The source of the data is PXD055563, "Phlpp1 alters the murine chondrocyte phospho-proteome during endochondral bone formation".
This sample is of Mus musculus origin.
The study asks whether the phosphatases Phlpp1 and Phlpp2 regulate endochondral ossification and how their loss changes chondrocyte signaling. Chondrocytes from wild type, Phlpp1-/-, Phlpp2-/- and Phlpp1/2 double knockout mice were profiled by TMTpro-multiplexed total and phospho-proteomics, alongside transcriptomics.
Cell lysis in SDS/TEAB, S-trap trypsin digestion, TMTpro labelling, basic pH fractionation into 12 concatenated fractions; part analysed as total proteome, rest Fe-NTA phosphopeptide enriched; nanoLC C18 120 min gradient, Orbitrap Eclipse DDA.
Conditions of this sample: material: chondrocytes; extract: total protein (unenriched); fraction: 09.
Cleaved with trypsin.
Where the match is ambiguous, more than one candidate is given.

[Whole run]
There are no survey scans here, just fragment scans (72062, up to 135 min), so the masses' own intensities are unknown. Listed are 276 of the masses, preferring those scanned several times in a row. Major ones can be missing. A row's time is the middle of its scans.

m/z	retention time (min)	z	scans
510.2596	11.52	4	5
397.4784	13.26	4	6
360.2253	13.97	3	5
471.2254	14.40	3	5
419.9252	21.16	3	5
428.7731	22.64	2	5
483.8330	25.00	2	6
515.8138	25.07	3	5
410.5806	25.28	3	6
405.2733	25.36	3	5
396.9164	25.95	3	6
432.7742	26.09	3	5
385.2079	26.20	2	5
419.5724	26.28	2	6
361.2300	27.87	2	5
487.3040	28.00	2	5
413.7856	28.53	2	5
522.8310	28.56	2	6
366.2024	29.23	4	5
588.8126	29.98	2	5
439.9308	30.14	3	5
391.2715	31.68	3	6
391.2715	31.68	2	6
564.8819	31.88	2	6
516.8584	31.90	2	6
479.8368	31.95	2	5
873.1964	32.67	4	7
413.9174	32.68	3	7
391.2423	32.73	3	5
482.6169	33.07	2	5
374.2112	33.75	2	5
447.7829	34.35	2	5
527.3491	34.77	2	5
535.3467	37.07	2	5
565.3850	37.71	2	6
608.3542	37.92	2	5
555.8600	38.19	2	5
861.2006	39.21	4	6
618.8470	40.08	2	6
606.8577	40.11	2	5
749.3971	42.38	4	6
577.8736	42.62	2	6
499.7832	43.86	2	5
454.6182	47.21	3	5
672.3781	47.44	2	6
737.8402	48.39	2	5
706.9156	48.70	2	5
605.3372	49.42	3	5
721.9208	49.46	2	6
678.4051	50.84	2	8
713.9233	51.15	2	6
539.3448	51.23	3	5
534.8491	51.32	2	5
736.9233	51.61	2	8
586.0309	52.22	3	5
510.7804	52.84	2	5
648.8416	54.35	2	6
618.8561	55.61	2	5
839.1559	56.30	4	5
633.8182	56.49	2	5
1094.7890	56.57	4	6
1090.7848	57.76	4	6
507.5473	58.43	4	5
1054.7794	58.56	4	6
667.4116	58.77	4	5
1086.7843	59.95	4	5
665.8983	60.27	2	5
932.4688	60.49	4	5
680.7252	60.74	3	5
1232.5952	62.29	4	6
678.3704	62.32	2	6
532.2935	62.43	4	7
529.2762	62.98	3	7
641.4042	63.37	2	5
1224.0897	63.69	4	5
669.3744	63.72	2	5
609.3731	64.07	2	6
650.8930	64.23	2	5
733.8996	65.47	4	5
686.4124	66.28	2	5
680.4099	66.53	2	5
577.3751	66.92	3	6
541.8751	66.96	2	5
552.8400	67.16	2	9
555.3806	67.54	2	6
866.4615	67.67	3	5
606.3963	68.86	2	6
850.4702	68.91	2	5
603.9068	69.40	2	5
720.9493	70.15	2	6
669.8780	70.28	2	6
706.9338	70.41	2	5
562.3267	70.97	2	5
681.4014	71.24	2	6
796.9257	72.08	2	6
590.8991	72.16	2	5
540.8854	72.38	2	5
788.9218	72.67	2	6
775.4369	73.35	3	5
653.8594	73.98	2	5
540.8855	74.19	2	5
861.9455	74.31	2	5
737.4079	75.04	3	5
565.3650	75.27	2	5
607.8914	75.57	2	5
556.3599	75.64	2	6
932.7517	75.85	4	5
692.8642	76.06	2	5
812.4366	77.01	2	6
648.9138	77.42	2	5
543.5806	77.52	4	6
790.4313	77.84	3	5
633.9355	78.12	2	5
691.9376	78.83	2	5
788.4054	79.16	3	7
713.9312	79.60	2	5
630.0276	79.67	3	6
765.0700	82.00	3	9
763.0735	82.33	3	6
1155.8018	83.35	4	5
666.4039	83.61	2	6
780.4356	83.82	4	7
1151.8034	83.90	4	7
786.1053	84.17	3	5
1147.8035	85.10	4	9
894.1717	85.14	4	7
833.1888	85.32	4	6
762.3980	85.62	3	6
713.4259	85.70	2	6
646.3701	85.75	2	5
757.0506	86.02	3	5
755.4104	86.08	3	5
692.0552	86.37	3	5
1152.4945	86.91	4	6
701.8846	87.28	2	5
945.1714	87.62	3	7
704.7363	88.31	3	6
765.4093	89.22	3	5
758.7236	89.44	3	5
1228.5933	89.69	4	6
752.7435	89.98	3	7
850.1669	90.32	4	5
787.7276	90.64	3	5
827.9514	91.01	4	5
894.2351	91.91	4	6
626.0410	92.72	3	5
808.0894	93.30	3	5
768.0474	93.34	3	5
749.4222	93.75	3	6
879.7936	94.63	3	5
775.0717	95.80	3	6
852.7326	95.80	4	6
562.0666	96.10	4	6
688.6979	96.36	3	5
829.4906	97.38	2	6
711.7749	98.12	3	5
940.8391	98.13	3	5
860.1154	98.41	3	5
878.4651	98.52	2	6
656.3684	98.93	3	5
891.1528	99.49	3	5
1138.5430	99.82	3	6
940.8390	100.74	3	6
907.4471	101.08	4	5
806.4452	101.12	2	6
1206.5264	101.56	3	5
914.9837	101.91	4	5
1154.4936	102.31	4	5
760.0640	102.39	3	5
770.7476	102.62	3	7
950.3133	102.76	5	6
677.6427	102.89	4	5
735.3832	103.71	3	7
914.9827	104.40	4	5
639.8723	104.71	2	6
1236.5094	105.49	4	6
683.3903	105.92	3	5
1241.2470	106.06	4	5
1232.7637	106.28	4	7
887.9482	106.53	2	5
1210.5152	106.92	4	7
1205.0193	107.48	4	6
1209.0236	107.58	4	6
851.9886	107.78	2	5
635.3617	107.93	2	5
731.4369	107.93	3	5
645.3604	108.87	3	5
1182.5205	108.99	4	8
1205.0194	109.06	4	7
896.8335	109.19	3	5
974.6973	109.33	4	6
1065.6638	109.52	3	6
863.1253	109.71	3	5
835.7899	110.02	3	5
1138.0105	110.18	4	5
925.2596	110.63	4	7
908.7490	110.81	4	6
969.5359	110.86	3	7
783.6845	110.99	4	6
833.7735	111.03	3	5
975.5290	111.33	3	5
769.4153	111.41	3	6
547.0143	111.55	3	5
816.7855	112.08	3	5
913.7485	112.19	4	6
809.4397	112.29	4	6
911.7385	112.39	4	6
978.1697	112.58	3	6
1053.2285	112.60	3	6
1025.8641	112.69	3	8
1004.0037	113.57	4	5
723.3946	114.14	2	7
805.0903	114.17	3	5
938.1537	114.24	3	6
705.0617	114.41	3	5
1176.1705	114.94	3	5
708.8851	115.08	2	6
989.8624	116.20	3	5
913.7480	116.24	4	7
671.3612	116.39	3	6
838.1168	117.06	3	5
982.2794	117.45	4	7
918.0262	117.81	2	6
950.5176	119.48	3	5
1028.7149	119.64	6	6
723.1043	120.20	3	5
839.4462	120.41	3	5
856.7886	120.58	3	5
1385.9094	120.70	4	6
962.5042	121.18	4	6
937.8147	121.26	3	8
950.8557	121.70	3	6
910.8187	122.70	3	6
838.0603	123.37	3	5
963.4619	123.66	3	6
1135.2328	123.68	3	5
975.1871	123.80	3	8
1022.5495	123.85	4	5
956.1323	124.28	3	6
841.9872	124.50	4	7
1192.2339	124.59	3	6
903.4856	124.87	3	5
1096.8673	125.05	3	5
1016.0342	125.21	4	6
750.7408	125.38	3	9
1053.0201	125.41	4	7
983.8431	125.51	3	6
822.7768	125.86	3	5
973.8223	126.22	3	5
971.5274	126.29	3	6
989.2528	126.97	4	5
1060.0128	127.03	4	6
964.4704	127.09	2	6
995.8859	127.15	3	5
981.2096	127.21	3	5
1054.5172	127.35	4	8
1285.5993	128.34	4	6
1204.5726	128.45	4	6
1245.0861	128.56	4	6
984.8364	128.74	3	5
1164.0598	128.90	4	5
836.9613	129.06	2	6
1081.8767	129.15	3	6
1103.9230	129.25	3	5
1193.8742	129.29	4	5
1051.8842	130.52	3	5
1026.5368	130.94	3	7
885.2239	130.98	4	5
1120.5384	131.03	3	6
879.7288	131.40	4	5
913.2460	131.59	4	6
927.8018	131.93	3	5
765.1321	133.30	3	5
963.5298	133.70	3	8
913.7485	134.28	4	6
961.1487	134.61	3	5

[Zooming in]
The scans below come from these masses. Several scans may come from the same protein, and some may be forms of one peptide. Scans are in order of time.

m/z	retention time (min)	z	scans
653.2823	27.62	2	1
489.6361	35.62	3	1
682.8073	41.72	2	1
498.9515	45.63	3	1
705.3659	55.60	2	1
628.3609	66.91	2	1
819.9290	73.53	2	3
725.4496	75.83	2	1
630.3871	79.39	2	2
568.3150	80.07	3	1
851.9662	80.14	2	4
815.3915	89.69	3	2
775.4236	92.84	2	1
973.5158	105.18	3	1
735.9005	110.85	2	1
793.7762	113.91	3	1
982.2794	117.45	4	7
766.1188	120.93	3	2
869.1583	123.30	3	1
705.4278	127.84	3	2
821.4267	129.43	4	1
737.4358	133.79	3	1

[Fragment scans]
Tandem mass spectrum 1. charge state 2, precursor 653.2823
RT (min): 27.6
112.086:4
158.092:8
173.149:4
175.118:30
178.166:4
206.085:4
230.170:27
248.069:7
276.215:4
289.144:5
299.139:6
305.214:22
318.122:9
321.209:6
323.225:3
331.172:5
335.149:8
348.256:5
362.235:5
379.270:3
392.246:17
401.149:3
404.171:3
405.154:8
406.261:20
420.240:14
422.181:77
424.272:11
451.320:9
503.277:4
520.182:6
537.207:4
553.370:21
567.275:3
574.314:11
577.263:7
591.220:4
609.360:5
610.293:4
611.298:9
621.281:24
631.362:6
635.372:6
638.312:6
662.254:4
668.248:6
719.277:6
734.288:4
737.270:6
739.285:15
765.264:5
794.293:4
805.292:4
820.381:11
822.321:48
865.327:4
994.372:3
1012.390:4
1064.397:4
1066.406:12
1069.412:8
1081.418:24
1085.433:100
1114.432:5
Peptide: (+304.21)-DM(+15.99)AMDSC(+57.02)R (0.99)
Marked peaks: 112.086: imm R-NH3; 158.092: y1-NH3; 175.118: y1; 305.214: intact tag; 318.122: y2-NH3; 335.149: y2; 392.246: a1; 404.171: y3-H2O; 405.154: y3-NH3; 420.240: b1; 422.181: y3; 503.277: b2-CH4SO; 520.182: y4-NH3; 537.207: y4; 567.275: b2; 574.314: b3-CH4SO; 621.281: precursor-CH4SO²⁺; 638.312: b3; 668.248: y5; 739.285: y6; 820.381: b5-CH4SO; 822.321: y7-CH4SO

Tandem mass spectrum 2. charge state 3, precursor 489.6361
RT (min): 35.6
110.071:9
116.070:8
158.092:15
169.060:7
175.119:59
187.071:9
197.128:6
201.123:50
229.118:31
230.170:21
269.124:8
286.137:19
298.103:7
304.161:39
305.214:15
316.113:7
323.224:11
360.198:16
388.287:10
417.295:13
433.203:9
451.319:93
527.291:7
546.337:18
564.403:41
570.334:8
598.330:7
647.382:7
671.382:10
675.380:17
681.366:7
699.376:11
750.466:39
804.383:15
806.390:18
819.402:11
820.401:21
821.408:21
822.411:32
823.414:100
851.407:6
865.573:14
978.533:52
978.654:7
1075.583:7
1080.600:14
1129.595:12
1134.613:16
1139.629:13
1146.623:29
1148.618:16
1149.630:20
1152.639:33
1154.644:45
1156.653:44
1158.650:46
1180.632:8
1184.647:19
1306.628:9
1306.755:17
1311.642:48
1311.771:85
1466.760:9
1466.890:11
Peptide: (+304.21)-K(+304.21)QIENAR (0.90)
Marked peaks: 158.092: y1-NH3; 175.119: y1; 305.214: intact tag; 360.198: y3; 865.573: b2; 978.654: b3; 1466.890: precursor

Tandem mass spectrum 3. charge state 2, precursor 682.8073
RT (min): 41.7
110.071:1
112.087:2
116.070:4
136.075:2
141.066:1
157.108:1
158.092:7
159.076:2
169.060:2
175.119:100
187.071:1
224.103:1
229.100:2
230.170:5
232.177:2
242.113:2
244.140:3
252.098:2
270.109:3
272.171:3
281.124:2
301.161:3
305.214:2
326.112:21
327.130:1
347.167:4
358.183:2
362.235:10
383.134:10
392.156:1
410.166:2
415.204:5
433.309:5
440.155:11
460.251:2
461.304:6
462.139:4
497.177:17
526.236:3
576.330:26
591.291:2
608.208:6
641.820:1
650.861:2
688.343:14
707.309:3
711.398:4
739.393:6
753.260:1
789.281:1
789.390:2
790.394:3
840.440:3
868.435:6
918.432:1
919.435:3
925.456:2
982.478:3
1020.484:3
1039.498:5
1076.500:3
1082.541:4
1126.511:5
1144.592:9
Peptide: (+304.21)-GVDYEGGGC(+47.98)R (0.90)
Marked peaks: 112.087: imm R-NH3; 136.075: imm Y; 157.108: y1-H2O; 158.092: y1-NH3; 159.076: internal EG-CO; 169.060: internal EG-H2O; 175.119: y1; 187.071: internal EG; 305.214: intact tag; 326.112: y2; 362.235: b1; 383.134: y3; 433.309: a2; 440.155: y4; 461.304: b2; 497.177: y5; 576.330: b3; 608.208: y6-H2O; 711.398: a4; 739.393: b4; 789.281: y7; 840.440: a5; 868.435: b5; 925.456: b6; 982.478: b7; 1039.498: b8

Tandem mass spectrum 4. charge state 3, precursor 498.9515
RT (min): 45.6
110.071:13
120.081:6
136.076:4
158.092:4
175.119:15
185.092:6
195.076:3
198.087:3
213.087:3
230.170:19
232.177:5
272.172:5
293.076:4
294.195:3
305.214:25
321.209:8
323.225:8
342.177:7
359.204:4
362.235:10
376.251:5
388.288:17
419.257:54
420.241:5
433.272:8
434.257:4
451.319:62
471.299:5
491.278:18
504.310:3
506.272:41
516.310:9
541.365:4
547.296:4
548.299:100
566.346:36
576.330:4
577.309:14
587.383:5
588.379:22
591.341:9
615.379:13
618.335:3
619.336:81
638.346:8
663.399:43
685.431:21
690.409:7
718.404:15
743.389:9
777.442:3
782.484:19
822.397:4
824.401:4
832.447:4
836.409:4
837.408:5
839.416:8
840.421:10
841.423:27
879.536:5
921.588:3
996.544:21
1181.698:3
Peptide: (+304.21)-GAN(+0.98)AVNPDK(+304.21) (0.98)
Marked peaks: 185.092: internal PD-CO; 213.087: internal PD; 305.214: intact tag; 362.235: b1; 433.272: b2; 451.319: y1; 548.299: b3; 566.346: y2; 591.341: a4; 619.336: b4; 663.399: y3; 690.409: a5; 718.404: b5; 777.442: y4; 832.447: b6

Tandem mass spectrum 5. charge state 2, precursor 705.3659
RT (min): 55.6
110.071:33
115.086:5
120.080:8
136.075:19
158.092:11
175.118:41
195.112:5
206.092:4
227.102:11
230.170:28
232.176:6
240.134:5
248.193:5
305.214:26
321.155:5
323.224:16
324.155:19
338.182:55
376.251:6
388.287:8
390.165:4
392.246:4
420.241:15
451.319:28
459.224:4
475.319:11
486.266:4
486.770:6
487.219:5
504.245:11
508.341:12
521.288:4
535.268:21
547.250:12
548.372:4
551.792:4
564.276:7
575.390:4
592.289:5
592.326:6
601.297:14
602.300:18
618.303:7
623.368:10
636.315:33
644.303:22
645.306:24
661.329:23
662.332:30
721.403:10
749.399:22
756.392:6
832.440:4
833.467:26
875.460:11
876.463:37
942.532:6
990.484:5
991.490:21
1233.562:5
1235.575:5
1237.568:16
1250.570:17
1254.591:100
Peptide: (+304.21)-DDTIPPEYR (0.99)
Marked peaks: 136.075: imm Y; 158.092: y1-NH3; 175.118: y1; 305.214: intact tag; 321.155: y2-NH3; 324.155: internal PPE; 338.182: y2; 390.165: internal PEY; 392.246: a1; 420.241: b1; 487.219: internal PPEY; 535.268: b2; 547.250: y4-NH3; 564.276: y4; 618.303: b3-H2O; 636.315: b3; 644.303: y5-NH3; 661.329: y5; 721.403: a4; 749.399: b4; 875.460: y7; 990.484: y8

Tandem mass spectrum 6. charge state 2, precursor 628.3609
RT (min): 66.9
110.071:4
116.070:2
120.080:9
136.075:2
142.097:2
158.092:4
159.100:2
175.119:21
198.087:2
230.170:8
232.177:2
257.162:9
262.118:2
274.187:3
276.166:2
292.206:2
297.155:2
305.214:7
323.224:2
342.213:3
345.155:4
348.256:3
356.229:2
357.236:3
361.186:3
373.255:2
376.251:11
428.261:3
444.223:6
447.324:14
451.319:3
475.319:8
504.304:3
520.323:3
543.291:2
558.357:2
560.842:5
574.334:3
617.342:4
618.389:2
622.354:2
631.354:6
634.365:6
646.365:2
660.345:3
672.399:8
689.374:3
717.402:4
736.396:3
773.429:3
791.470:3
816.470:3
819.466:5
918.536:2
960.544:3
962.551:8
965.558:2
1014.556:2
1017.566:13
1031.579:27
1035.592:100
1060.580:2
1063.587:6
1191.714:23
Peptide: (+304.21)-AVM(+15.99)NFVVR (0.99)
Marked peaks: 120.080: imm F; 158.092: y1-NH3; 175.119: y1; 257.162: y2-NH3; 274.187: y2; 305.214: intact tag; 348.256: a1; 356.229: y3-NH3; 361.186: internal NFV; 373.255: y3; 376.251: b1; 447.324: a2; 475.319: b2; 520.323: y4; 558.357: b3-CH4SO; 617.342: y5-NH3; 622.354: b3; 634.365: y5; 672.399: b4-CH4SO; 717.402: y6-CH4SO; 736.396: b4; 816.470: y7-CH4SO; 819.466: b5-CH4SO; 918.536: b6-CH4SO; 1063.587: b7-H2O

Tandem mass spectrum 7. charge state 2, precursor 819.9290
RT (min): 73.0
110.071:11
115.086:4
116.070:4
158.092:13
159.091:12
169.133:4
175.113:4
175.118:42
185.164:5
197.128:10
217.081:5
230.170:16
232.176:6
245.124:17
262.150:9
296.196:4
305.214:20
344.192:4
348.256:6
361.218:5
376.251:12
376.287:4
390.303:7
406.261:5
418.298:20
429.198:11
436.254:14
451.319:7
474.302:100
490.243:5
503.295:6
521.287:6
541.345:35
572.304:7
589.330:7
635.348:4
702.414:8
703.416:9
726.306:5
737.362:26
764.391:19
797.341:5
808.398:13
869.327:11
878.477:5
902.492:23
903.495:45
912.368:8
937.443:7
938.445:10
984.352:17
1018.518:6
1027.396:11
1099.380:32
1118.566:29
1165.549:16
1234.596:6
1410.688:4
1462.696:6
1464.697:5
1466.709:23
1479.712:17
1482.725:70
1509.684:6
Peptide: (+304.21)-TDTDAELDLVSR (0.99)
Marked peaks: 158.092: y1-NH3; 175.118: y1; 245.124: y2-NH3; 262.150: y2; 305.214: intact tag; 344.192: y3-NH3; 361.218: y3; 406.261: b1; 429.198: internal DAEL; 474.302: y4; 521.287: b2; 572.304: y5-NH3; 589.330: y5; 702.414: y6; 737.362: b4; 808.398: b5; 902.492: y8; 937.443: b6; 1118.566: y10; 1165.549: b8

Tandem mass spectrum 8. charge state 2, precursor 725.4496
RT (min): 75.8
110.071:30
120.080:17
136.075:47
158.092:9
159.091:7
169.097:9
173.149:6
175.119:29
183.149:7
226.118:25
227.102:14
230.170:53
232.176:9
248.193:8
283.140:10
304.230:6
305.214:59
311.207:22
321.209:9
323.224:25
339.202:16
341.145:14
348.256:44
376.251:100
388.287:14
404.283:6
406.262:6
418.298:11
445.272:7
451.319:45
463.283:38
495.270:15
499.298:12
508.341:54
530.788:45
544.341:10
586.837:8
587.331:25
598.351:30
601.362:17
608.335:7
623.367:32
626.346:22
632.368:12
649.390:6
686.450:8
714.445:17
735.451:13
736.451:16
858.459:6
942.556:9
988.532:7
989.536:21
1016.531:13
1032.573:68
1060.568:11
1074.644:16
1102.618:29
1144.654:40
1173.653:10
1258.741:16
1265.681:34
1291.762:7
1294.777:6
Peptide: (+304.21)-APAGILN(+0.98)GK(+304.21) (0.99)
Marked peaks: 226.118: internal PAG; 305.214: intact tag; 339.202: internal PAGI; 348.256: a1; 376.251: b1; 445.272: y6-NH3²⁺; 451.319: y1; 508.341: y2; 544.341: b3; 601.362: b4; 623.367: y3; 686.450: a5; 714.445: b5; 736.451: y4; 942.556: b7; 1074.644: y8

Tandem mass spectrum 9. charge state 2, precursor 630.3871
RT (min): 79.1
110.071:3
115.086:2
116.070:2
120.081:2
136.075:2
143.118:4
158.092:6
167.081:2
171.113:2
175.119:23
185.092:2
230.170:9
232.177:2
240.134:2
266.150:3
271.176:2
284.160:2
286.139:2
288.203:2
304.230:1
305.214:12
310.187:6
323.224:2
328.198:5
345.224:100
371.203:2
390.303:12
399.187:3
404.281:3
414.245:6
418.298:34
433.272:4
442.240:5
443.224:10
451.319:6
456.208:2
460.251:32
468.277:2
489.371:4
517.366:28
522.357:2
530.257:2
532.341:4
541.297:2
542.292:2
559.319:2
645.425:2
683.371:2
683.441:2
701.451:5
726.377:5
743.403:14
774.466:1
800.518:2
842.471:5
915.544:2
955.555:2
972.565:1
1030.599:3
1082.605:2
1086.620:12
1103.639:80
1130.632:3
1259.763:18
Peptide: (+304.21)-LVPSVN(+0.98)GIR (0.99)
Marked peaks: 143.118: internal GI-CO; 158.092: y1-NH3; 167.081: internal PS-H2O; 171.113: internal GI; 175.119: y1; 185.092: internal PS; 266.150: internal VPS-H2O; 271.176: y2-NH3; 284.160: internal VPS; 286.139: internal N(+0.98)GI; 288.203: y2; 305.214: intact tag; 328.198: y3-NH3; 345.224: y3; 390.303: a1; 399.187: internal PSVN(+0.98); 418.298: b1; 442.240: y4-H2O; 443.224: y4-NH3; 456.208: internal PSVN(+0.98)G; 460.251: y4; 489.371: a2; 517.366: b2; 542.292: y5-NH3; 559.319: y5; 683.441: b4-H2O; 701.451: b4; 726.377: y7-NH3; 743.403: y7; 800.518: b5; 842.471: y8; 915.544: b6; 972.565: b7; 1259.763: precursor

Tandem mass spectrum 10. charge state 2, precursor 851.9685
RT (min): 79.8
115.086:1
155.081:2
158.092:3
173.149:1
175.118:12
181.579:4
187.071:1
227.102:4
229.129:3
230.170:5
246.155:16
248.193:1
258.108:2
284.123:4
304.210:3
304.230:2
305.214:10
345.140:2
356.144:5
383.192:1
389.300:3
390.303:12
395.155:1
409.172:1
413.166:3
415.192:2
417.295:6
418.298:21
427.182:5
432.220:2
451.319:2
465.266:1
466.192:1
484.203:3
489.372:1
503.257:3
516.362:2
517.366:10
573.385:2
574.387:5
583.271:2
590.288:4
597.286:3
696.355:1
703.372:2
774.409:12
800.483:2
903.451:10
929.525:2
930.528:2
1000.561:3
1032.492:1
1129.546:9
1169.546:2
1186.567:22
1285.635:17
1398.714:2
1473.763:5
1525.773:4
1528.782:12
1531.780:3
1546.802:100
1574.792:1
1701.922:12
Peptide: (+304.21)-LVGPEEALSAGEAR (0.99)
Marked peaks: 155.081: internal GP; 158.092: y1-NH3; 175.118: y1; 187.071: internal GE; 227.102: internal PE; 229.129: y2-NH3; 246.155: y2; 258.108: internal AGE; 284.123: internal GPE; 305.214: intact tag; 345.140: internal SAGE; 356.144: internal PEE; 383.192: internal VGPE; 390.303: a1; 413.166: internal GPEE; 415.192: y4-NH3; 418.298: b1; 427.182: internal PEEA; 432.220: y4; 489.372: a2; 503.257: y5; 517.366: b2; 574.387: b3; 590.288: y6; 703.372: y7; 774.409: y8; 800.483: b5; 903.451: y9; 929.525: b6; 930.528: b6+i; 1000.561: b7; 1032.492: y10; 1129.546: y11; 1169.546: y12-NH3; 1186.567: y12; 1285.635: y13

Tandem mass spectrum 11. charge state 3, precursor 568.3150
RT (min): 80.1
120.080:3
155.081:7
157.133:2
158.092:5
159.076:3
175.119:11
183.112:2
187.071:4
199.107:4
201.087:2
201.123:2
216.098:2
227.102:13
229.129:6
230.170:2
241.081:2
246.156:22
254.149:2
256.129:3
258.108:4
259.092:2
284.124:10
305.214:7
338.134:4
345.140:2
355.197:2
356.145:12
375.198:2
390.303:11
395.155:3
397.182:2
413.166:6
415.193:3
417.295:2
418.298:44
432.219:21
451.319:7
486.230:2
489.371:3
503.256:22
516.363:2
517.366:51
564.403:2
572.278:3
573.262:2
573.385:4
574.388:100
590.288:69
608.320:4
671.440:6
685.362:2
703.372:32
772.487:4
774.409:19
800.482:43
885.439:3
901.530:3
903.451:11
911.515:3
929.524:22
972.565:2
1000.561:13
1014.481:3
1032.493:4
Same neutral mass as scan 10, at another charge and at about the same time. The peaks in common include that scan's y2, y4, y5, y6, y7, y8, y9 and y10.
Peptide: (+304.21)-LVGPEEALSAGEAR (0.99)
Marked peaks: 155.081: internal GP; 158.092: y1-NH3; 159.076: internal SA; 175.119: y1; 183.112: internal LS-H2O; 187.071: internal GE; 199.107: internal PE-CO; 201.087: internal EA; 201.123: internal LS; 216.098: internal SAG; 227.102: internal PE; 229.129: y2-NH3; 241.081: internal EE-H2O; 246.156: y2; 254.149: internal VGP; 258.108: internal AGE; 259.092: internal EE; 284.124: internal GPE; 305.214: intact tag; 338.134: internal PEE-H2O; 345.140: internal SAGE; 356.145: internal PEE; 375.198: y3; 390.303: a1; 413.166: internal GPEE; 415.193: y4-NH3; 418.298: b1; 432.219: y4; 486.230: y5-NH3; 489.371: a2; 503.256: y5; 517.366: b2; 572.278: y6-H2O; 573.262: y6-NH3; 574.388: b3; 590.288: y6; 671.440: b4; 685.362: y7-H2O; 703.372: y7; 772.487: a5; 774.409: y8; 800.482: b5; 885.439: y9-H2O; 901.530: a6; 903.451: y9; 911.515: b6-H2O; 929.524: b6; 972.565: a7; 1000.561: b7; 1014.481: y10-H2O; 1032.493: y10

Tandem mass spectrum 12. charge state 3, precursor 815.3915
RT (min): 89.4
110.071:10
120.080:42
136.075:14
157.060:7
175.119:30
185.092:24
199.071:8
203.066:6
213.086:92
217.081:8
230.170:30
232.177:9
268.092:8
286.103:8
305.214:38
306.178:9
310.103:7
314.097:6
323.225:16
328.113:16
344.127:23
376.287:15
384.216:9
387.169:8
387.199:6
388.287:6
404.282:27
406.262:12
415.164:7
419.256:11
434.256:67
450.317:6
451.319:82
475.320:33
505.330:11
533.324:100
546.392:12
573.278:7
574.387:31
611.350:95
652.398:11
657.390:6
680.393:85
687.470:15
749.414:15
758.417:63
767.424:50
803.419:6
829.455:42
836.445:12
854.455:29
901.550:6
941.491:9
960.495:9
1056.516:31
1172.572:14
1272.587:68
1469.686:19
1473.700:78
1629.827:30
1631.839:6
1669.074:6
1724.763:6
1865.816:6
Peptide: (+304.21)-EVFSSSDTDPDMAFC(+57.02)K(+304.21) (0.99)
Marked peaks: 120.080: imm F; 185.092: internal DP-CO; 199.071: internal DT-H2O; 203.066: internal SD; 213.086: internal DP; 217.081: internal DT; 305.214: intact tag; 306.178: y2²⁺; 328.113: internal DPD; 344.127: internal PDM; 406.262: a1; 415.164: internal PDMA; 434.256: b1; 451.319: y1; 505.330: a2; 533.324: b2; 611.350: y2; 652.398: a3; 680.393: b3; 749.414: b4-H2O; 758.417: y3; 767.424: b4; 829.455: y4; 836.445: b5-H2O; 854.455: b5; 941.491: b6; 960.495: y5; 1056.516: b7; 1172.572: y7; 1272.587: b9

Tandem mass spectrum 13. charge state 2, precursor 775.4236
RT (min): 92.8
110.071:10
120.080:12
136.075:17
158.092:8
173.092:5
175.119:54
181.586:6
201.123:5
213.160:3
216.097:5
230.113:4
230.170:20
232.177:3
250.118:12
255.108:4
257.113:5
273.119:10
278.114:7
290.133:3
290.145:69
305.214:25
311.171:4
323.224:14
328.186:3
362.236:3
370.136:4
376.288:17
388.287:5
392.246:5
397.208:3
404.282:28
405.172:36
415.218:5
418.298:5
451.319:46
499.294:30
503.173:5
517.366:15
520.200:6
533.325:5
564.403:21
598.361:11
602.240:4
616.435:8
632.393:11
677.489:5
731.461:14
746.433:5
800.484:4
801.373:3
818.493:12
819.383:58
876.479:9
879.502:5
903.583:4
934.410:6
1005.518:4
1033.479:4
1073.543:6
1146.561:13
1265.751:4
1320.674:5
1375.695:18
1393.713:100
Peptide: (+304.21)-VLVDSLVDDDR (0.99)
Marked peaks: 158.092: y1-NH3; 175.119: y1; 201.123: internal SL; 213.160: internal LV; 273.119: y2-NH3; 290.145: y2; 305.214: intact tag; 328.186: internal LVD; 376.288: a1; 404.282: b1; 405.172: y3; 415.218: internal LVDS; 503.173: y4-NH3; 517.366: b2; 520.200: y4; 602.240: y5-NH3; 616.435: b3; 731.461: b4; 800.484: b5-H2O; 801.373: y7-H2O; 818.493: b5; 819.383: y7; 934.410: y8; 1033.479: y9; 1146.561: y10

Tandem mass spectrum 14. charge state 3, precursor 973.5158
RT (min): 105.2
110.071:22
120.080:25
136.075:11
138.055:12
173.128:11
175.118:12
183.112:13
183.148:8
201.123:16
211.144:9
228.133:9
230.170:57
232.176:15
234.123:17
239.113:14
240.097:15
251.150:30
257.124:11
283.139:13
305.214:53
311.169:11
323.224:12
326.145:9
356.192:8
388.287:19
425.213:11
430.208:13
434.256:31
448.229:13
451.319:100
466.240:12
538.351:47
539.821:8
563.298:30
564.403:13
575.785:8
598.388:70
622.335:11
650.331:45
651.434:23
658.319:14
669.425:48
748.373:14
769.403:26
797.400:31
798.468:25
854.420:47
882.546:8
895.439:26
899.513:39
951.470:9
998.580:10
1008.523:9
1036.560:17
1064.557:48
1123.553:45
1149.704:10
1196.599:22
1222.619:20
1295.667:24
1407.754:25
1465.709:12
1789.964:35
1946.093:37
Peptide: LHGGTPANFLDVGGGATVQQVTEAFK(+304.21) (0.99)
Marked peaks: 110.071: imm H; 120.080: imm F; 251.150: b2; 283.139: internal PAN; 305.214: intact tag; 356.192: internal VQQ; 430.208: internal PANF; 451.319: y1; 466.240: b5; 563.298: b6; 598.388: y2; 658.319: internal PANFLD; 669.425: y3; 748.373: b8; 798.468: y4; 895.439: b9; 899.513: y5; 998.580: y6; 1008.523: b10; 1123.553: b11; 1222.619: b12

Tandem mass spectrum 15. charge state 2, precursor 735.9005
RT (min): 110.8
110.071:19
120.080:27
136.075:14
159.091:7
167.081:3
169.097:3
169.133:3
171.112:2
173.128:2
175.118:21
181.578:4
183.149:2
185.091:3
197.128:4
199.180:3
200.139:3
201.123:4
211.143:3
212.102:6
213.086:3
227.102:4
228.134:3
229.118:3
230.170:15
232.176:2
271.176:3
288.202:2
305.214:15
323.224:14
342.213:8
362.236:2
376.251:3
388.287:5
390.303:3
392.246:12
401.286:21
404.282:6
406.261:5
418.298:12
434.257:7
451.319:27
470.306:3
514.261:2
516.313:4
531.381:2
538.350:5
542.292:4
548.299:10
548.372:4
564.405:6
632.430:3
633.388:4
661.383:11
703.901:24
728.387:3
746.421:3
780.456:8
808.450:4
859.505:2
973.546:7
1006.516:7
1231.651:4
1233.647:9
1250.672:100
Peptide: (+304.21)-ENLFM(+15.99)DLLR (0.99)
Marked peaks: 120.080: imm F; 175.118: y1; 271.176: y2-NH3; 288.202: y2; 305.214: intact tag; 401.286: y3; 406.261: a1; 434.257: b1; 516.313: y4; 548.299: b2; 633.388: a3; 661.383: b3; 703.901: precursor-CH4SO²⁺; 746.421: y6-CH4SO; 780.456: a4; 808.450: b4; 859.505: y7-CH4SO; 973.546: y8-CH4SO; 1006.516: b6-CH4SO

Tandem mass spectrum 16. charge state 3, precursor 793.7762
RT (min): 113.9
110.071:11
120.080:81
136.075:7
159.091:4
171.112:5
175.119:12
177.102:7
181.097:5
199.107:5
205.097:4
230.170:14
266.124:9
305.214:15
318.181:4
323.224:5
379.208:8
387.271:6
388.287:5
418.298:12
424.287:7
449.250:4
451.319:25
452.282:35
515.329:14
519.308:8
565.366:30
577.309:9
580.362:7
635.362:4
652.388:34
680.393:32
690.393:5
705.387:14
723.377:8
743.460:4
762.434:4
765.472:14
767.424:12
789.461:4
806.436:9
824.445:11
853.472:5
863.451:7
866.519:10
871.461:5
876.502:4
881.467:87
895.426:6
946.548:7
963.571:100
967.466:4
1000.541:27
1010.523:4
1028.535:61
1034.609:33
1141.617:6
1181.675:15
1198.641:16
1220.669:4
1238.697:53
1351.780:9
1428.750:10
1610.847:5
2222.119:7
Peptide: (+304.21)-FLN(+0.98)SGGFIGFAPTIHQIVR (0.99)
Marked peaks: 110.071: imm H; 120.080: imm F; 171.112: internal IG; 175.119: y1; 177.102: internal GF-CO; 181.097: internal PT-H2O; 199.107: internal PT; 205.097: internal GF; 266.124: internal HQ; 305.214: intact tag; 318.181: y5-NH3²⁺; 379.208: internal IHQ; 387.271: y3; 424.287: a1; 449.250: internal PTIH; 452.282: b1; 515.329: y4; 565.366: b2; 577.309: internal PTIHQ; 635.362: y5-NH3; 652.388: y5; 680.393: b3; 690.393: internal PTIHQI; 765.472: y6; 767.424: b4; 806.436: b5-H2O; 824.445: b5; 853.472: a6; 863.451: b6-H2O; 866.519: y7; 881.467: b6; 946.548: y8-NH3; 963.571: y8; 1000.541: a7; 1010.523: b7-H2O; 1028.535: b7; 1034.609: y9; 1141.617: b8; 1181.675: y10; 1198.641: b9; 1238.697: y11; 1351.780: y12

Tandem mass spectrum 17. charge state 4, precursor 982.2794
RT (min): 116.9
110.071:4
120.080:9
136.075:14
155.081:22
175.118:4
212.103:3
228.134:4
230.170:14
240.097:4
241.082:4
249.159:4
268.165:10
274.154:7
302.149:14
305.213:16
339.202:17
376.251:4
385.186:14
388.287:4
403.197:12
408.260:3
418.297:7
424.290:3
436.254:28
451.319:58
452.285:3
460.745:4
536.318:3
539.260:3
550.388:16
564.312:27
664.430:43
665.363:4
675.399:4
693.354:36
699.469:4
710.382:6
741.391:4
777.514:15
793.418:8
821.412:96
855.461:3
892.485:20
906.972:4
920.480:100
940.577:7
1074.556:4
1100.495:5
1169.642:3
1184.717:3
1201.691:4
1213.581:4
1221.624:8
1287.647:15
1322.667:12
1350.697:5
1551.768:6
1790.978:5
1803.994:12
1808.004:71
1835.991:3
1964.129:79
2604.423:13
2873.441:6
Peptide: (+304.21)-MQEQVPGFTPGLAILQVGDRDDSNLYINVK(+304.21) (0.99)
Marked peaks: 120.080: imm F; 136.075: imm Y; 155.081: internal PG; 228.134: internal QV; 268.165: internal PGL; 302.149: internal PGF; 305.213: intact tag; 339.202: internal PGLA; 403.197: internal PGFT; 408.260: a1; 436.254: b1; 451.319: y1; 452.285: internal PGLAI; 536.318: a2; 550.388: y2; 564.312: b2; 664.430: y3; 665.363: a3; 693.354: b3; 777.514: y4; 793.418: a4; 821.412: b4; 892.485: a5; 906.972: y13²⁺; 920.480: b5; 940.577: y5; 1074.556: b7; 1221.624: b8; 1322.667: b9; 2604.423: y21; 2873.441: b24

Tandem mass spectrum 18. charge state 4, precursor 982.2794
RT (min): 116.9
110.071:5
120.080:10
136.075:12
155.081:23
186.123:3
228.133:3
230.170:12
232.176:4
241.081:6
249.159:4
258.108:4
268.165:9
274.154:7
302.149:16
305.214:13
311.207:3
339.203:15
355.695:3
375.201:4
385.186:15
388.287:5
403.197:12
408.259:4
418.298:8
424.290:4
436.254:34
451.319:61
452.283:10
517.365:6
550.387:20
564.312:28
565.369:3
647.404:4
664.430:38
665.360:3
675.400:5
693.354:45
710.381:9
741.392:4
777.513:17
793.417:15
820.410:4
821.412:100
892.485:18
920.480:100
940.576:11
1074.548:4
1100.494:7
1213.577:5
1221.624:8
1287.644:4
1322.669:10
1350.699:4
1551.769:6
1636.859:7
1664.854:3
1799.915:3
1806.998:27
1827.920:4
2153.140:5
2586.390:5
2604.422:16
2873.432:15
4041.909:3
Same precursor as scan 17 and at about the same time. The peaks in common include scan 17's b9, b24, y1, y2, y3, y4, y5 and y21.
Peptide: (+304.21)-MQEQVPGFTPGLAILQVGDRDDSNLYINVK(+304.21) (0.99)
Marked peaks: 120.080: imm F; 136.075: imm Y; 155.081: internal PG; 228.133: internal QV; 258.108: internal QE; 268.165: internal PGL; 302.149: internal PGF; 305.214: intact tag; 339.203: internal PGLA; 403.197: internal PGFT; 408.259: a1; 436.254: b1; 451.319: y1; 452.283: internal PGLAI; 550.387: y2; 564.312: b2; 565.369: internal PGLAIL; 647.404: y3-NH3; 664.430: y3; 665.360: a3; 693.354: b3; 777.513: y4; 793.417: a4; 821.412: b4; 892.485: a5; 920.480: b5; 940.576: y5; 1074.548: b7; 1221.624: b8; 1322.669: b9; 2153.140: y16; 2604.422: y21; 2873.432: b24

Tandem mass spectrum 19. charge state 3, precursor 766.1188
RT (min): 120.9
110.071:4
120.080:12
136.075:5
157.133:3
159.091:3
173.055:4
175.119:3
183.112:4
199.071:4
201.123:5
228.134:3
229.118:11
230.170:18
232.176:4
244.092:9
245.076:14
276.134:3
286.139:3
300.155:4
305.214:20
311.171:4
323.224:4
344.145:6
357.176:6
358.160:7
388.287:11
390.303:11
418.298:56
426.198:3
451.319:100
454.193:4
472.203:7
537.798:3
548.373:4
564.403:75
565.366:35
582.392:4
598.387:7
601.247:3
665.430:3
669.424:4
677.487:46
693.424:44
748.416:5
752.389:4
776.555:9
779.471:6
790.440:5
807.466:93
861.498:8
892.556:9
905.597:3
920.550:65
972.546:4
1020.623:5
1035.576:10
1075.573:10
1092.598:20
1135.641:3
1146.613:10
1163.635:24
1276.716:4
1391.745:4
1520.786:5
Peptide: (+304.21)-IFQNLN(+0.98)GALDEVILK(+304.21) (0.99)
Marked peaks: 120.080: imm F; 173.055: internal N(+0.98)G; 201.123: internal LN(+0.98)-CO; 228.134: internal NL; 229.118: internal LN(+0.98); 244.092: internal N(+0.98)GA; 245.076: internal DE; 276.134: internal FQ; 286.139: internal LN(+0.98)G; 300.155: internal ALD; 305.214: intact tag; 344.145: internal DEV; 357.176: internal LN(+0.98)GA; 358.160: internal LDE; 390.303: a1; 418.298: b1; 451.319: y1; 564.403: y2; 565.366: b2; 665.430: a3; 677.487: y3; 693.424: b3; 776.555: y4; 779.471: a4; 790.440: b4-NH3; 807.466: b4; 892.556: a5; 905.597: y5; 920.550: b5; 1020.623: y6; 1035.576: b6; 1075.573: b7-NH3; 1092.598: b7; 1135.641: a8; 1146.613: b8-NH3; 1163.635: b8; 1276.716: b9; 1391.745: b10; 1520.786: b11

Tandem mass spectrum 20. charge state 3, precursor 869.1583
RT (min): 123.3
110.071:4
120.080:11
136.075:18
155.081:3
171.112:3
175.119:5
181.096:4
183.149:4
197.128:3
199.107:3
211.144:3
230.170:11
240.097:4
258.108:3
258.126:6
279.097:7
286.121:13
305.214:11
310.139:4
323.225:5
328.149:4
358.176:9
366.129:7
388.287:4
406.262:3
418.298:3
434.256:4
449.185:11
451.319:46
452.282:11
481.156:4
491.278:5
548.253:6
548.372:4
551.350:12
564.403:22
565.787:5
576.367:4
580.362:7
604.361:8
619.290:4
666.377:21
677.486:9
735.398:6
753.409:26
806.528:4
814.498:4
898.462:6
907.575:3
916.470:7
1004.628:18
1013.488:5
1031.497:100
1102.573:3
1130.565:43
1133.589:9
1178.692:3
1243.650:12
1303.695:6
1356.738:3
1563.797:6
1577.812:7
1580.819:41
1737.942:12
Peptide: (+304.21)-FVDSYDVILASSPTELLK(+304.21) (0.99)
Marked peaks: 120.080: imm F; 136.075: imm Y; 171.112: internal PT-CO; 181.096: internal PT-H2O; 199.107: internal PT; 279.097: internal YD; 305.214: intact tag; 310.139: internal PTE-H2O; 328.149: internal PTE; 366.129: internal DSY; 451.319: y1; 452.282: b1; 481.156: internal DSYD; 551.350: b2; 564.403: y2; 666.377: b3; 677.486: y3; 735.398: b4-H2O; 753.409: b4; 806.528: y4; 898.462: b5-H2O; 907.575: y5; 916.470: b5; 1004.628: y6; 1013.488: b6-H2O; 1031.497: b6; 1102.573: a7; 1130.565: b7; 1178.692: y8; 1243.650: b8; 1356.738: b9

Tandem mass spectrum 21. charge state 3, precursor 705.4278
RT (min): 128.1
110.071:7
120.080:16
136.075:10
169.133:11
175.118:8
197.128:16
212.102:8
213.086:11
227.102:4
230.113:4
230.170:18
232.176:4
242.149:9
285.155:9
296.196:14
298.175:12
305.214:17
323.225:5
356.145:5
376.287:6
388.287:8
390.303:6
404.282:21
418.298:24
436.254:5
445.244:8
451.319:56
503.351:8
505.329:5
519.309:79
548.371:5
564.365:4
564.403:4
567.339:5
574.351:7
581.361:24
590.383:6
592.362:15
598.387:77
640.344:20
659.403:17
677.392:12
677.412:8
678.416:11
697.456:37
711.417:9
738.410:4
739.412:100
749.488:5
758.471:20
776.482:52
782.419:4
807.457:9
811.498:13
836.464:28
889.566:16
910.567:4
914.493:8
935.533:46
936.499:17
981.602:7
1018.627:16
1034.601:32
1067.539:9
Peptide: (+304.21)-MFGVPVVVAVNVFK(+304.21) (0.99)
Marked peaks: 120.080: imm F; 169.133: internal VP-CO; 197.128: internal VP; 285.155: internal AVN; 296.196: internal VPV; 305.214: intact tag; 436.254: b1; 451.319: y1; 581.361: y2-NH3; 598.387: y2; 640.344: b3; 697.456: y3; 711.417: a4; 739.412: b4; 811.498: y4; 836.464: b5; 910.567: y5; 935.533: b6; 981.602: y6; 1034.601: b7
Probable second peptide in the scan: (+304.21)-VVSSVLQLGNIVFK(+304.21), charge 3, m/z 704.44; its peaks: 503.351: b2; 590.383: b3; 677.412: b4; 776.482: b5; 889.566: b6

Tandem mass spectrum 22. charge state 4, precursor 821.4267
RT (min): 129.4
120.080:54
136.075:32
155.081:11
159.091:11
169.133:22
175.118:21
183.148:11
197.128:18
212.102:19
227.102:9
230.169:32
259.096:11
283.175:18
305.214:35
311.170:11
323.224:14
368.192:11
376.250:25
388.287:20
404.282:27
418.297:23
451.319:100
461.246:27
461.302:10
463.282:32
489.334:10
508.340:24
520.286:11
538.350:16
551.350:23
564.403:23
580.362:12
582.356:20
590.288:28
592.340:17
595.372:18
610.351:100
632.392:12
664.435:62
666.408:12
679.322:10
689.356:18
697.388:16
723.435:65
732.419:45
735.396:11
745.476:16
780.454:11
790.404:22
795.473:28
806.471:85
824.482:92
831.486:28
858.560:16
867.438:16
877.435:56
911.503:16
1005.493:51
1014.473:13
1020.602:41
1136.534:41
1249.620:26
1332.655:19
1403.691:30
Peptide: (+304.21)-ASFITPVPGGVGPMTVAM(+15.99)LMQSTVESAQR (0.55); (+304.21)-ASFITPVPGGVGPM(+15.99)TVAMLMQSTVESAQR (0.45)
The peaks do not settle the modification site.
Marked peaks, taking the likeliest candidate: 120.080: imm F; 155.081: internal PG; 169.133: internal PV-CO; 175.118: y1; 197.128: internal PV; 212.102: internal PGG; 305.214: intact tag; 311.170: internal VPGG; 368.192: internal PGGVG; 376.250: b1; 461.246: y4; 463.282: b2; 582.356: a3; 590.288: y5; 592.340: b3-H2O; 610.351: b3; 689.356: y6; 723.435: b4; 790.404: y7; 806.471: b5-H2O; 824.482: b5; 877.435: y8; 1005.493: y9; 1020.602: b7; 1136.534: y10; 1249.620: y11; 1332.655: y12-CH4SO; 1403.691: y13-CH4SO

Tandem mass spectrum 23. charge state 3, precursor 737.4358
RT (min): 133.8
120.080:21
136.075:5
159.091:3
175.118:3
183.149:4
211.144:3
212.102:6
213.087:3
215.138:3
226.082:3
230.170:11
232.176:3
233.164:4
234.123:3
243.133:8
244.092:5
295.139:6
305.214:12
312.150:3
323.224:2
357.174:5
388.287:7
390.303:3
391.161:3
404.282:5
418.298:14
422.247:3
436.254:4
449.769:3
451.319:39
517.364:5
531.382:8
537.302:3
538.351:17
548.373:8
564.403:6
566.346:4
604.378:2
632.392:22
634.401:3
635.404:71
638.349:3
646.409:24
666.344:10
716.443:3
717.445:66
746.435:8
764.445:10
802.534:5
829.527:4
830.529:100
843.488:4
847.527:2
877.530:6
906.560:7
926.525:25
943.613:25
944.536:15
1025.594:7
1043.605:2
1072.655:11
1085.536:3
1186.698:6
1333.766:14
Peptide: (+304.21)-LIDALIENFLEPSK(+304.21) (0.99)
Marked peaks: 120.080: imm F; 215.138: internal IE-CO; 226.082: internal EN-H2O; 243.133: internal IE; 244.092: internal EN; 305.214: intact tag; 357.174: internal IEN; 390.303: a1; 391.161: internal ENF; 418.298: b1; 451.319: y1; 531.382: b2; 538.351: y2; 635.404: y3; 646.409: b3; 717.445: b4; 746.435: y4-H2O; 764.445: y4; 802.534: a5; 830.529: b5; 877.530: y5; 943.613: b6; 1072.655: b7; 1186.698: b8; 1333.766: b9

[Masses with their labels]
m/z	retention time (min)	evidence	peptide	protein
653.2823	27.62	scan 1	(+304.21)-DM(+15.99)AMDSC(+57.02)R	Plod3
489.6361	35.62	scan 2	(+304.21)-K(+304.21)QIENAR	Mthfd1
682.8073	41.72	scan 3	(+304.21)-GVDYEGGGC(+47.98)R	Plod3
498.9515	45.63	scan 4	(+304.21)-GAN(+0.98)AVNPDK(+304.21)	Plod3
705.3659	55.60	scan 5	(+304.21)-DDTIPPEYR	Cast
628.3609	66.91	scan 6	(+304.21)-AVM(+15.99)NFVVR	Plod3
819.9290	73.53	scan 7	(+304.21)-TDTDAELDLVSR	Mthfd1
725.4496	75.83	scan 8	(+304.21)-APAGILN(+0.98)GK(+304.21)	Mthfd1
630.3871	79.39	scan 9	(+304.21)-LVPSVN(+0.98)GIR	Mthfd1
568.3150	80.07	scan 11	(+304.21)-LVGPEEALSAGEAR	Plod3
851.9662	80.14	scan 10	(+304.21)-LVGPEEALSAGEAR	Plod3
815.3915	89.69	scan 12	(+304.21)-EVFSSSDTDPDMAFC(+57.02)K(+304.21)	Plod3
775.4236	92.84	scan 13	(+304.21)-VLVDSLVDDDR	Nup205
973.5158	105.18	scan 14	LHGGTPANFLDVGGGATVQQVTEAFK(+304.21)	Sucla2
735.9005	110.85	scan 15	(+304.21)-ENLFM(+15.99)DLLR	Nup205
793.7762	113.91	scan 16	(+304.21)-FLN(+0.98)SGGFIGFAPTIHQIVR	Plod3
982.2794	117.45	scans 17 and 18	(+304.21)-MQEQVPGFTPGLAILQVGDRDDSNLYINVK(+304.21)	Mthfd1
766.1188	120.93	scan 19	(+304.21)-IFQNLN(+0.98)GALDEVILK(+304.21)	Plod3
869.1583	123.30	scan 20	(+304.21)-FVDSYDVILASSPTELLK(+304.21)	Plod3
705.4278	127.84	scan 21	(+304.21)-MFGVPVVVAVNVFK(+304.21)	Mthfd1
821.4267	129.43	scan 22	(+304.21)-ASFITPVPGGVGPMTVAM(+15.99)LMQSTVESAQR (site uncertain)	Mthfd1
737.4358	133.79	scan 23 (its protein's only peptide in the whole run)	(+304.21)-LIDALIENFLEPSK(+304.21)	Pgm2l1 (rests on one peptide)

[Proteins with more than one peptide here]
- Scans 1, 3, 4, 6, 10, 11, 12, 16, 19 and 20: 9 peptides of Multifunctional procollagen lysine hydroxylase and glycosyltransferase LH3 (Plod3, Q9R0E1). These scans cover residues 33-41, 113-130, 166-184, 221-235, 362-383, 483-498, 651-658 and 686-695 of its 741 residues.
- Scans 2, 7, 8, 9, 17, 18, 21 and 22: 7 peptides of C-1-tetrahydrofolate synthase, cytoplasmic (Mthfd1, Q922D8). These scans cover residues 2-10, 27-56, 265-293, 479-487 and 740-772 of its 935 residues.
- Scans 13 and 15: 2 peptides of Nucleoporin 205 (Nup205, B9EJ54). These scans cover residues 860-868 and 1524-1534 of its 2008 residues.